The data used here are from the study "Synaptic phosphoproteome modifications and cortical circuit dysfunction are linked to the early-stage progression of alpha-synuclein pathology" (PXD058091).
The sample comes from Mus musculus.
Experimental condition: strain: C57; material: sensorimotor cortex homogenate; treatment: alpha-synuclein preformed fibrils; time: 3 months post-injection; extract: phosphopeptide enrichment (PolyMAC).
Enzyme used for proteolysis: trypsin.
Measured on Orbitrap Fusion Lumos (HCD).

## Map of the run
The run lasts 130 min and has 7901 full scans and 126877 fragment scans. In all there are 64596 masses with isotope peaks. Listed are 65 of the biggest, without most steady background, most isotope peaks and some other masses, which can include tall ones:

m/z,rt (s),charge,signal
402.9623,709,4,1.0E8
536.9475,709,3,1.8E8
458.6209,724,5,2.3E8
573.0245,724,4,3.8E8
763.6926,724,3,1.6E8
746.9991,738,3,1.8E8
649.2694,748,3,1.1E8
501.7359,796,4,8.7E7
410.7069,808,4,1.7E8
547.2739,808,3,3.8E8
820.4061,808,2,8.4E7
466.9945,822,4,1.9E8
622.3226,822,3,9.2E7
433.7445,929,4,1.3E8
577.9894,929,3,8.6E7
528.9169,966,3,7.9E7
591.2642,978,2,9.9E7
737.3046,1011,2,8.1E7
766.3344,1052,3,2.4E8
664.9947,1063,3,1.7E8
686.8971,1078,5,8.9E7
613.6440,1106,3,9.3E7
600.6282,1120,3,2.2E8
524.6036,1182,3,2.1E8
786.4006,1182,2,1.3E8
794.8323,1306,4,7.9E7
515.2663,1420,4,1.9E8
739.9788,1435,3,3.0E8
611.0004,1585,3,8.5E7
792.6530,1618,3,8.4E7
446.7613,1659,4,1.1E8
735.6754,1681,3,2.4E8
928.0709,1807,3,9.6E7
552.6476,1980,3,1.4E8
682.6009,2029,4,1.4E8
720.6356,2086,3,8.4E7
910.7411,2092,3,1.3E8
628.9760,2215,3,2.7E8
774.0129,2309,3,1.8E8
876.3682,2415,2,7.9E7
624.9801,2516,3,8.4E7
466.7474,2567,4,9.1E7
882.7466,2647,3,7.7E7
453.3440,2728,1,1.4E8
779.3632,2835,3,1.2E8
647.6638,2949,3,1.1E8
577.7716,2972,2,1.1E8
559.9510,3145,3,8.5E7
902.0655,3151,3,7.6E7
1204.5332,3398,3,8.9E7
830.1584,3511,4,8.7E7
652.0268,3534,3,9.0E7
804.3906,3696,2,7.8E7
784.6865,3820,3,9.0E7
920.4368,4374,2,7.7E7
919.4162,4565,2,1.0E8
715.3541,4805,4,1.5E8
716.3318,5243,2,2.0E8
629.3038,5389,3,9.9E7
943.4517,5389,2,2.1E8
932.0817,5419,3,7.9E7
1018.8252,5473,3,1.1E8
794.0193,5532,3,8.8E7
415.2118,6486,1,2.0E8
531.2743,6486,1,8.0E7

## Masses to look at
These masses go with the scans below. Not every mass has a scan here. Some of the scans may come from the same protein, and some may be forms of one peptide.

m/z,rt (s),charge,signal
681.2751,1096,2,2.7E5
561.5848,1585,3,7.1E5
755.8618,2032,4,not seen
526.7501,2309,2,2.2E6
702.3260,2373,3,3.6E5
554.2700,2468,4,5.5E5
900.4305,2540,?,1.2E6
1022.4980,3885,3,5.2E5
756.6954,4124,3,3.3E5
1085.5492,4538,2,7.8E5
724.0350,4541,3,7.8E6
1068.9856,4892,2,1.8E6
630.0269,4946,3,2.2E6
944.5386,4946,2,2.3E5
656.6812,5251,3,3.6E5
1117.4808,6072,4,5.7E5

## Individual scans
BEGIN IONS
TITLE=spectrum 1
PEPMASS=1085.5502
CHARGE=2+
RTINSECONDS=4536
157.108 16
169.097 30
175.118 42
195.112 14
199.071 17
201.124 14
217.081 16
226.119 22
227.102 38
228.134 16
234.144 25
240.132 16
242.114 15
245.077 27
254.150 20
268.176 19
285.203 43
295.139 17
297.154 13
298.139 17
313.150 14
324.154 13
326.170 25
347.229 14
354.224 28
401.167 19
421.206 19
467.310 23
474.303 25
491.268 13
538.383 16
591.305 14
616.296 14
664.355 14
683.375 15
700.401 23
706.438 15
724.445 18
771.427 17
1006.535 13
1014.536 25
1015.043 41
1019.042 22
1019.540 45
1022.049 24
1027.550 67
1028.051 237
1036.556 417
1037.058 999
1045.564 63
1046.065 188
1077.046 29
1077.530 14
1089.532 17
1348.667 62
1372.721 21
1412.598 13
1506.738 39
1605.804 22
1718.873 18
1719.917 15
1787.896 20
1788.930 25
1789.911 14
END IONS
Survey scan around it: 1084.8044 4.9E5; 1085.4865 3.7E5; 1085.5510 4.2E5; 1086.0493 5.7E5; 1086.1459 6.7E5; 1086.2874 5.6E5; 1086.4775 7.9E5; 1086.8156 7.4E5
Ions assigned:
175.118: y1
474.303: y4
700.401: y6
771.427: y7
1348.667: y11
1506.738: y13
1605.804: y14
1718.873: y15
285.203: b2
664.355: b5
157.108: y1-H2O
683.375: y6-NH3
1787.896: y16-H3PO4
268.176: b2-NH3
354.224: b3-H3PO4
467.310: b4-H3PO4
724.445: b7-H3PO4
1372.721: b12-H3PO4
1036.556: precursor-H3PO4(2+)
298.139: internal APE
326.170: internal PEV
1037.058: precursor-H3PO4(2+) iso1
Sequences that fit: {"RKS(ph)LVGTPYWMAPEVISR": 0.99}

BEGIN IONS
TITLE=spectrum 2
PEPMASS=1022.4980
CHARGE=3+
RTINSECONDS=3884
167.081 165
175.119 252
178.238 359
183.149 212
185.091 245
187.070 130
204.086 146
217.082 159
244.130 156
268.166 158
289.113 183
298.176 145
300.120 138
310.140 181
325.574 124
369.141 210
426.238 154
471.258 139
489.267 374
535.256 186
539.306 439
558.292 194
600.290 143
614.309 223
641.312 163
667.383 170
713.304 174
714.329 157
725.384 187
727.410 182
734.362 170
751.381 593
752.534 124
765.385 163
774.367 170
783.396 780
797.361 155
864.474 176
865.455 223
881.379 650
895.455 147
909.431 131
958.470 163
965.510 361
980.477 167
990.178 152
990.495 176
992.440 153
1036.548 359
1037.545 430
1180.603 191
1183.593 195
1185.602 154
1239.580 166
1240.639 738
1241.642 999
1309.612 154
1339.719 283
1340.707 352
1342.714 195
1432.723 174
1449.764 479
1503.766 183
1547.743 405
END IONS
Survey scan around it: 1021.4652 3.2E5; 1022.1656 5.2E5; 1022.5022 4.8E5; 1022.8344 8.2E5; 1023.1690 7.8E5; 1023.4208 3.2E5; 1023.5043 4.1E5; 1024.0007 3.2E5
Ions assigned: none
Sequences that fit: no confident match

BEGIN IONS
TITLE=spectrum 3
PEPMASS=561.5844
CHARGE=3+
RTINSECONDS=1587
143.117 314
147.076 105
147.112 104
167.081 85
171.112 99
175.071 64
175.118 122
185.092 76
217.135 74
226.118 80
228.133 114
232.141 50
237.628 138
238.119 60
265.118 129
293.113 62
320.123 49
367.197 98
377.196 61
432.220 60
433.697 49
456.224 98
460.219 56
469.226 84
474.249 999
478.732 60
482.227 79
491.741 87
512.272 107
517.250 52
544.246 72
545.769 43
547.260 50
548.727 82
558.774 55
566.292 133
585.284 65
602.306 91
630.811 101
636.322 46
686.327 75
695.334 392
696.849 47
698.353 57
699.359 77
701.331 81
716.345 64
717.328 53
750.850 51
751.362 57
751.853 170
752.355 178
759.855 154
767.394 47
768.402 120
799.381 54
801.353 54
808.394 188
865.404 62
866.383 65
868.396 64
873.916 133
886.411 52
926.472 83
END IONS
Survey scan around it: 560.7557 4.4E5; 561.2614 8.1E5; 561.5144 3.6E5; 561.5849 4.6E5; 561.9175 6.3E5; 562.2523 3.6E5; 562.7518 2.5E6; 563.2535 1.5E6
Ions assigned:
175.118: y1
377.196: y3
474.249: y4
237.628: y4(2+)
602.306: y5
699.359: y6
175.071: b2
585.284: y5-NH3
320.123: b3-H2O
886.411: b8-H3PO4
147.076: a2
Sequences that fit: {"SSYLHQTS(ph)PQPAMR": 0.75, "SSYLHQT(ph)SPQPAMR": 0.20}
Localization is not certain.

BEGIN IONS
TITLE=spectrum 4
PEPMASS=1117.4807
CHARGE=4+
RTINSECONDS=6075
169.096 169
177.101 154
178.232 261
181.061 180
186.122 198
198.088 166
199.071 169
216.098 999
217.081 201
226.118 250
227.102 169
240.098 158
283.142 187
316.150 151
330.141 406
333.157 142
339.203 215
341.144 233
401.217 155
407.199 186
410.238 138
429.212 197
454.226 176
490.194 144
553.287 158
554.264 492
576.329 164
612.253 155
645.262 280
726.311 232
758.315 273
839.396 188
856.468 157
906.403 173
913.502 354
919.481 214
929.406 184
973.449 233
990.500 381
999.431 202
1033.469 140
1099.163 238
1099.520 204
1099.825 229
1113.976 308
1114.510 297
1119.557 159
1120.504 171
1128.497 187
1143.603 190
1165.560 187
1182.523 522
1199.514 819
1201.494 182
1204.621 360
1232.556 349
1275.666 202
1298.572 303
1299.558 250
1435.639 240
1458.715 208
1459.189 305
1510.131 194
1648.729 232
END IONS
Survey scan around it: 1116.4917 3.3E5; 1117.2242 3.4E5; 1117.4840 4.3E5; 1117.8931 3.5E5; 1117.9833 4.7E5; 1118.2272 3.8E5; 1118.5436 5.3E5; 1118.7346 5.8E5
Ions assigned:
407.199: y3
554.264: y4
726.311: y6
839.396: y7
999.431: y8
1199.514: y10
1298.572: y11
1435.639: y12
1113.976: y20(2+)
1182.523: y21(2+)
1099.163: y29(3+)
216.098: b2
330.141: b3
429.212: b4
1033.469: y18-NH3(2+)
198.088: b2-H2O
199.071: b2-NH3
758.315: b7-H3PO4
401.217: a4
316.150: internal SEV
341.144: internal PEN
454.226: internal PENI
Sequences that fit: {"SQNVS(ph)MESEVYDTPENIVHGSGSQLFDHVAEC(cam)LGDFMEK selected as M+1": 0.25, "SQNVSMESEVYDT(ph)PENIVHGSGSQLFDHVAEC(cam)LGDFMEK selected as M+1": 0.25, "SQNVSMESEVY(ph)DTPENIVHGSGSQLFDHVAEC(cam)LGDFMEK selected as M+1": 0.15, "SQNVSMES(ph)EVYDTPENIVHGSGSQLFDHVAEC(cam)LGDFMEK selected as M+1": 0.15}
Localization is not certain.

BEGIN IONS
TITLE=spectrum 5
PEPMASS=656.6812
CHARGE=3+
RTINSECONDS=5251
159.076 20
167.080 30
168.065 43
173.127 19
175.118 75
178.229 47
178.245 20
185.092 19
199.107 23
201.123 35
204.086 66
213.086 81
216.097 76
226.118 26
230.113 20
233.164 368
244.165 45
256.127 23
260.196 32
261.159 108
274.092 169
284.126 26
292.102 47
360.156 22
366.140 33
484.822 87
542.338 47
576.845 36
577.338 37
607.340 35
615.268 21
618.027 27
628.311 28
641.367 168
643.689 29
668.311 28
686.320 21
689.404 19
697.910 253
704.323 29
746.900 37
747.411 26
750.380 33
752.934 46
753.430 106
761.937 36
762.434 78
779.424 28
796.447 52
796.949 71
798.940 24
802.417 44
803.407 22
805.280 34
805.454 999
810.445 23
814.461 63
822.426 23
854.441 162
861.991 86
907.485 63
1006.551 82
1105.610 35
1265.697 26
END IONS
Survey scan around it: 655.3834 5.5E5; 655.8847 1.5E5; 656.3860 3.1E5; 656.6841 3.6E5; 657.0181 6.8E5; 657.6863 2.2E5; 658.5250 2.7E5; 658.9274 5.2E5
Ions assigned:
175.118: y1
484.822: y8(2+)
542.338: y9(2+)
746.900: y12(2+)
854.441: y14(2+)
261.159: b2
576.845: y10-H3PO4(2+)
641.367: y11-H3PO4(2+)
697.910: y12-H3PO4(2+)
761.937: y13-H3PO4(2+)
802.417: y13-NH3(2+)
805.454: y14-H3PO4(2+)
861.991: y15-H3PO4(2+)
798.940: b14-H3PO4(2+)
233.164: a2
173.127: internal LS-CO
201.123: internal LS
216.097: internal SQ
Sequences that fit: {"FLSQIES(ph)DRLALLQVR": 0.99}

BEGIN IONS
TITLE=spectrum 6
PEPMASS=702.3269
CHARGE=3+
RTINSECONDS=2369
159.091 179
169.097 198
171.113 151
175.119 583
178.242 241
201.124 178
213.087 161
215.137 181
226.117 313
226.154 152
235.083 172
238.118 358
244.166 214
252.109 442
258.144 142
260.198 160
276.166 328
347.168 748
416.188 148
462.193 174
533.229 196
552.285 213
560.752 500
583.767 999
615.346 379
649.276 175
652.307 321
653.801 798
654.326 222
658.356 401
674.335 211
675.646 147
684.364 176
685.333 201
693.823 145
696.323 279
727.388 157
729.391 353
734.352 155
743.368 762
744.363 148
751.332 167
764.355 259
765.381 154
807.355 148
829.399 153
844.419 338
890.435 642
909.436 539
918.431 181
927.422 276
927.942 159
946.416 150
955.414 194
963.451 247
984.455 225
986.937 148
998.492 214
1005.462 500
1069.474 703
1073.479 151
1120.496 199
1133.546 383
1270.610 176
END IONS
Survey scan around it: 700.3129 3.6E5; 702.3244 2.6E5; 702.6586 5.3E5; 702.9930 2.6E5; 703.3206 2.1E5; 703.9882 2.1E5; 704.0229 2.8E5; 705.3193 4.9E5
Ions assigned:
175.119: y1
347.168: y3
462.193: y4
533.229: y5
743.368: y7
890.435: y8
1005.462: y9
1133.546: y10
1270.610: y11
927.422: y16(2+)
984.455: y17(2+)
252.109: b2
649.276: b6
918.431: y16-H2O(2+)
235.083: b2-NH3
696.323: precursor-H2O(3+)
159.091: imm. W
Sequences that fit: {"HNGPENWHKDFPIAN(deam)GDR": 0.99}

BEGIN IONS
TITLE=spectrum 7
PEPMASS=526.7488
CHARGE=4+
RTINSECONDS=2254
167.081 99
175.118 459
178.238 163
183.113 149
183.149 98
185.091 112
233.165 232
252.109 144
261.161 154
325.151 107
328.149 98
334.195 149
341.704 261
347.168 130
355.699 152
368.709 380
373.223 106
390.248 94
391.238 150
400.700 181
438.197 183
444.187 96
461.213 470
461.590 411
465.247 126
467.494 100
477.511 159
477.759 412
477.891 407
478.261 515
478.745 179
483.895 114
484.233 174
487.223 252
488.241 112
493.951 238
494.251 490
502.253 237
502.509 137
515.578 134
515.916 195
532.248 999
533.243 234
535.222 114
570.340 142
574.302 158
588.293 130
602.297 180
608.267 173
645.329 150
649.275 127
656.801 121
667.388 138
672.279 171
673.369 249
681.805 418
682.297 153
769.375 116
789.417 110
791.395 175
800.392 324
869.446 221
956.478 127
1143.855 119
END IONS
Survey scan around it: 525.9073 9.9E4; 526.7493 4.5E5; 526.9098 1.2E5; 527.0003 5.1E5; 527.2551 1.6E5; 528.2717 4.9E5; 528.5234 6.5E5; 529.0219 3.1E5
Against scan 6, the neutral mass is about 0.99 Da lighter. The peaks in common include scan 6's b2, b6, y1 and y3. Moved by the same mass: scan 6's y5 to 532.248.
Ions assigned:
175.118: y1
347.168: y3
461.213: y4
532.248: y5
645.329: y6
252.109: b2
535.222: b5
649.275: b6
608.267: b10(2+)
681.805: b11(2+)
487.223: b12(3+)
444.187: y4-NH3
Sequences that fit: {"HNGPENWHKDFPIANGDR": 0.99}

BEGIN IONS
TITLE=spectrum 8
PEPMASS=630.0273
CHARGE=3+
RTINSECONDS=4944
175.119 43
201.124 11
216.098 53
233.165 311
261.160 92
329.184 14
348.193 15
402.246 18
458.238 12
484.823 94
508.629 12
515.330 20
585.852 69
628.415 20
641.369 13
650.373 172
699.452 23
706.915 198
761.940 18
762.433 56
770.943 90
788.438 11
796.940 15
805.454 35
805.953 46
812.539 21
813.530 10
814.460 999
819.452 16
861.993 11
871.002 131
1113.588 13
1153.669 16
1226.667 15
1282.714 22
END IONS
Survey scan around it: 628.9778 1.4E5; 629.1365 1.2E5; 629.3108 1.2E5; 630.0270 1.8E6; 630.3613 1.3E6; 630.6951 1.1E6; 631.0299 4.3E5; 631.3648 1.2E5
Relative to scan 5, the neutral mass is about 79.96 Da lighter. Shared peaks include that scan's b2, y1 and y8(2+). Shifted by that mass, divided by the ion's charge: that scan's y12(2+) to 706.915, y14(2+) to 814.460.
Ions assigned:
175.119: y1
402.246: y3
515.330: y4
628.415: y5
699.452: y6
812.539: y7
484.823: y8(2+)
585.852: y10(2+)
650.373: y11(2+)
706.915: y12(2+)
770.943: y13(2+)
814.460: y14(2+)
871.002: y15(2+)
261.160: b2
348.193: b3
1153.669: y10-NH3
1282.714: y11-NH3
641.369: y11-H2O(2+)
761.940: y13-H2O(2+)
762.433: y13-NH3(2+)
805.454: y14-H2O(2+)
805.953: y14-NH3(2+)
861.993: y15-H2O(2+)
458.238: b4-H2O
233.165: a2
201.124: internal LS
216.098: internal SQ
329.184: internal LSQ
Sequences that fit: {"FLSQIESDRLALLQVR": 0.99}

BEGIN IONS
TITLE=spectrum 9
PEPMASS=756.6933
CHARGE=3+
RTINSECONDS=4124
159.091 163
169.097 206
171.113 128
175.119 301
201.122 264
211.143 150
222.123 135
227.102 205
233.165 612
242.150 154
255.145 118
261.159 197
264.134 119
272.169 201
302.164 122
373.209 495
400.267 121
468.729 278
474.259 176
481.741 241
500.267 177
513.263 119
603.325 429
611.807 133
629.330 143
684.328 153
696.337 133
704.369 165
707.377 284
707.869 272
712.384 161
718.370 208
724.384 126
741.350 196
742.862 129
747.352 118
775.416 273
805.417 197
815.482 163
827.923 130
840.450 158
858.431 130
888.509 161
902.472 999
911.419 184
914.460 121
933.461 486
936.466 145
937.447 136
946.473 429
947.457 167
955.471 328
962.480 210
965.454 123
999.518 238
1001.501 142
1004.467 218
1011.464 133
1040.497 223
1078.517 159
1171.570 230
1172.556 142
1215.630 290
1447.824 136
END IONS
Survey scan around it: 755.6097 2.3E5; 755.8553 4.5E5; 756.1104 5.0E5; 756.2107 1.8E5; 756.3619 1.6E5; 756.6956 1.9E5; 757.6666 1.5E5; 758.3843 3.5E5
Ions assigned:
175.119: y1
272.169: y2
603.325: y5
302.164: y5(2+)
704.369: y6
805.417: y7
902.472: y8
999.518: y9
500.267: y9(2+)
1004.467: y18(2+)
261.159: b2
629.330: b5
1001.501: b9
255.145: y2-NH3
955.471: y18-H3PO4(2+)
1171.570: b11-H3PO4
233.165: a2
Sequences that fit: {"IFPDRLSGDTS(ph)PPTTPSFPR": 0.70, "IFPDRLSGDT(ph)SPPTTPSFPR": 0.25}
Localization is not certain.

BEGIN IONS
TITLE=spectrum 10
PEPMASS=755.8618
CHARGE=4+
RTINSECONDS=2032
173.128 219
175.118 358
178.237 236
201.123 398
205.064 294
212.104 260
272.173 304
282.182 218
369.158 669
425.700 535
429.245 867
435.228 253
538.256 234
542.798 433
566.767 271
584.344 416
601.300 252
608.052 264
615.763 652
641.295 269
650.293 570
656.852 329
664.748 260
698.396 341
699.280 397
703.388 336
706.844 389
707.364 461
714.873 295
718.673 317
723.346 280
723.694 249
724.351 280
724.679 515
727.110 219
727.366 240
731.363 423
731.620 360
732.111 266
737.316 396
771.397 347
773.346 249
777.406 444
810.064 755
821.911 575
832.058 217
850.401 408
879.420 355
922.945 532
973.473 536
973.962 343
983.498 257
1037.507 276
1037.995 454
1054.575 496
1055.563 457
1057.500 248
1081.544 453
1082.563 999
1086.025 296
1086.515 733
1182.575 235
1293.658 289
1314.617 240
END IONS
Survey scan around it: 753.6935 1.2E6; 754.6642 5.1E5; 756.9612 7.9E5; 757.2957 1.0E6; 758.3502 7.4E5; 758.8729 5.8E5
Ions assigned:
175.118: y1
542.798: y11(2+)
656.852: y13(2+)
771.397: y15(2+)
821.911: y16(2+)
879.420: y17(2+)
922.945: y18(2+)
973.473: y19(2+)
1037.507: y21(2+)
1086.025: y22(2+)
724.351: y22(3+)
737.316: b6
369.158: b6(2+)
850.401: b7
425.700: b7(2+)
538.256: b10(2+)
1182.575: y12-NH3
1057.500: b10-H2O
731.363: precursor-H3PO4(4+)
724.679: y22(3+) iso1
731.620: precursor-H3PO4(4+) iso1
Sequences that fit: {"RRS(ph)AGELPGATSDTNDIDTTAASRPGPAR": 0.90}

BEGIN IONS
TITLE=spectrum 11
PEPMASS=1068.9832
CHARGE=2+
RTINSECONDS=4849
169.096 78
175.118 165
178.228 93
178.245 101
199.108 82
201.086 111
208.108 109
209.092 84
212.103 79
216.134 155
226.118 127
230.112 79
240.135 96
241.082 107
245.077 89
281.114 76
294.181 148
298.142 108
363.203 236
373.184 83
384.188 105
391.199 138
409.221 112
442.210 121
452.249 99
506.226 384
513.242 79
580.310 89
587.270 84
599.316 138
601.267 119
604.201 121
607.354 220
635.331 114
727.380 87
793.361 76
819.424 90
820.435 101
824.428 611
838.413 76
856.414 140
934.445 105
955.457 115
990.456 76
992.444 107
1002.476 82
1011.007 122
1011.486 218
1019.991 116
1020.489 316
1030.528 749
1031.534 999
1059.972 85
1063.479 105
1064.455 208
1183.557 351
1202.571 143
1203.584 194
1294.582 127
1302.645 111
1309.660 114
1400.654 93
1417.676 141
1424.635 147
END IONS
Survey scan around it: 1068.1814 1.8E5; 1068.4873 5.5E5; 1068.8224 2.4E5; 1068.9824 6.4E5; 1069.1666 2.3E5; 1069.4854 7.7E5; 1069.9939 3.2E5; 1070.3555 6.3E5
Ions assigned:
294.181: y2
452.249: y4
580.310: y6
727.380: y7
824.428: y8
955.457: y9
1183.557: y11
216.134: b2
1294.582: y12-H2O
199.108: b2-NH3
599.316: b7-H3PO4
856.414: b9-H3PO4
1019.991: precursor-H3PO4(2+)
1059.972: precursor-H2O(2+)
212.103: internal ASA-H2O
230.112: internal ASA
373.184: internal PFGA
Sequences that fit: {"SKSGS(ph)GLQEPMMPFGASAFK": 0.40, "SKS(ph)GSGLQEPMMPFGASAFK": 0.40, "S(ph)KSGSGLQEPMMPFGASAFK": 0.10}
Localization is not certain.

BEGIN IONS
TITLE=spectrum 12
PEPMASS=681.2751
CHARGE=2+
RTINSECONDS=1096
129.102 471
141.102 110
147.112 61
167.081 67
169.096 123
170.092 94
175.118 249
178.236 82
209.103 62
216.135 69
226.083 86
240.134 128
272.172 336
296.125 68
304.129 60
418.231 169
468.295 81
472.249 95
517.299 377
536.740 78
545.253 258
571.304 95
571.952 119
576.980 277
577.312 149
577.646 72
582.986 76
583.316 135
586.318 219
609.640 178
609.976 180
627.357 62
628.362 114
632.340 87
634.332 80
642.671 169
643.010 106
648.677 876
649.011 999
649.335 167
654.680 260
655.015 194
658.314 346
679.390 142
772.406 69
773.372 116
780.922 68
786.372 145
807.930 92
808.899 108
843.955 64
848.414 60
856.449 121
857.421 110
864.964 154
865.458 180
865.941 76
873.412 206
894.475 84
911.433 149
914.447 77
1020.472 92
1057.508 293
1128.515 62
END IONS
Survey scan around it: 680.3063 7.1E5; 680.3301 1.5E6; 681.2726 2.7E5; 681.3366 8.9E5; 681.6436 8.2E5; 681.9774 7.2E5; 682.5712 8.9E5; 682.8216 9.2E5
Ions assigned:
175.118: y1
272.172: y2
472.249: y4
658.314: y6
786.372: y7
873.412: y8
1020.472: y9
545.253: y10-H3PO4(2+)
Sequences that fit: {"SSS(ph)FSQGEAEPR": 0.45, "S(ph)SSFSQGEAEPR": 0.40, "SS(ph)SFSQGEAEPR": 0.15}
Localization is not certain.

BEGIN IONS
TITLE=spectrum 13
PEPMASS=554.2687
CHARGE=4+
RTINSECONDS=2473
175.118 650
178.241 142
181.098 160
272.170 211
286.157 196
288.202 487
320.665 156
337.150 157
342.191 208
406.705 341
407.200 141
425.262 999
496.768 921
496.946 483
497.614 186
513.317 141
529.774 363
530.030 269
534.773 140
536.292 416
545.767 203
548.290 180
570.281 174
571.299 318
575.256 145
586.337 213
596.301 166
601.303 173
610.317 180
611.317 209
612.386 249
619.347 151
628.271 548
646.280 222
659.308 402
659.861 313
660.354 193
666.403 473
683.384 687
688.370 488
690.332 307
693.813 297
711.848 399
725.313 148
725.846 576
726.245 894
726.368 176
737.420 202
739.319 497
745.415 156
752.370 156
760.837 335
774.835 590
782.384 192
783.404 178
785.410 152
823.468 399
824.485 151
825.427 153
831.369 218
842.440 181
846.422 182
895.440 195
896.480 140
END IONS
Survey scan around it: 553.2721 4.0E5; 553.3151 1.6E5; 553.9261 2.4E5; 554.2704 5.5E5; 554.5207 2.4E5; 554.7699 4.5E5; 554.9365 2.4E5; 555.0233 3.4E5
Ions assigned:
175.118: y1
288.202: y2
425.262: y3
666.403: y5
659.861: y11(2+)
688.370: y12(2+)
496.946: y13(3+)
726.245: b6
575.256: b10(2+)
659.308: b12(2+)
739.319: b13(2+)
774.835: b14(2+)
831.369: b15(2+)
536.292: y4-NH3
628.271: b6-H3PO4
895.440: b9-H3PO4
610.317: b12-H3PO4(2+)
690.332: b13-H3PO4(2+)
725.846: b14-H3PO4(2+)
782.384: b15-H3PO4(2+)
846.422: b16-H3PO4(2+)
529.774: precursor-H3PO4(4+)
530.030: precursor-H3PO4(4+) iso1
Sequences that fit: {"ARS(ph)SEDLGPRPAC(cam)ALQHLR": 0.50, "ARSS(ph)EDLGPRPAC(cam)ALQHLR": 0.50}
Localization is not certain.

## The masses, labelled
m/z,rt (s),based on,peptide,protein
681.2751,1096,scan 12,SSS(ph)FSQGEAEPR (site uncertain),Speg
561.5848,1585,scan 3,SSYLHQTS(ph)PQPAMR (site uncertain),Pak5
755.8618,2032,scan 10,RRS(ph)AGELPGATSDTNDIDTTAASRPGPAR,Sh2b3
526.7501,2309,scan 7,HNGPENWHKDFPIANGDR,Ca2
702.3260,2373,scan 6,HNGPENWHKDFPIAN(deam)GDR,Ca2
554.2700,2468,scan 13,ARS(ph)SEDLGPRPAC(cam)ALQHLR (site uncertain),Sh2b3
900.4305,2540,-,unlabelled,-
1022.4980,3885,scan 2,unlabelled,-
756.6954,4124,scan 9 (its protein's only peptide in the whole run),IFPDRLSGDTS(ph)PPTTPSFPR (site uncertain),L3mbtl3 (rests on one peptide)
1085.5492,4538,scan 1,RKS(ph)LVGTPYWMAPEVISR,Pak5 (or a close relative)
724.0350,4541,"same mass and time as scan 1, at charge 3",RKS(ph)LVGTPYWMAPEVISR,Pak5 (or a close relative)
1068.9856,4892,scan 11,SKSGS(ph)GLQEPMMPFGASAFK (site uncertain),Pak5
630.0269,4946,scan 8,FLSQIESDRLALLQVR,Hk1 (or a close relative)
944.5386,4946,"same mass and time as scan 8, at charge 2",FLSQIESDRLALLQVR,Hk1 (or a close relative)
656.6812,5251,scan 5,FLSQIES(ph)DRLALLQVR,Hk1 (or a close relative)
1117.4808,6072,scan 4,SQNVS(ph)MESEVYDTPENIVHGSGSQLFDHVAEC(cam)LGDFMEK selected as M+1 (only a guess),"Hk1, if the peptide is right"

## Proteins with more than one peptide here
- Scans 1, 3 and 11: 3 peptides of Serine/threonine-protein kinase PAK 5 (Pak5, Q8C015). These scans cover residues 270-283, 286-305 and 600-617 of its 719 residues. 1 of the peptides could also come from a close relative.
- Scans 10 and 13: 2 peptides of SH2B adapter protein 3 (Sh2b3, O09039). These scans cover residues 100-118 and 127-155 of its 548 residues.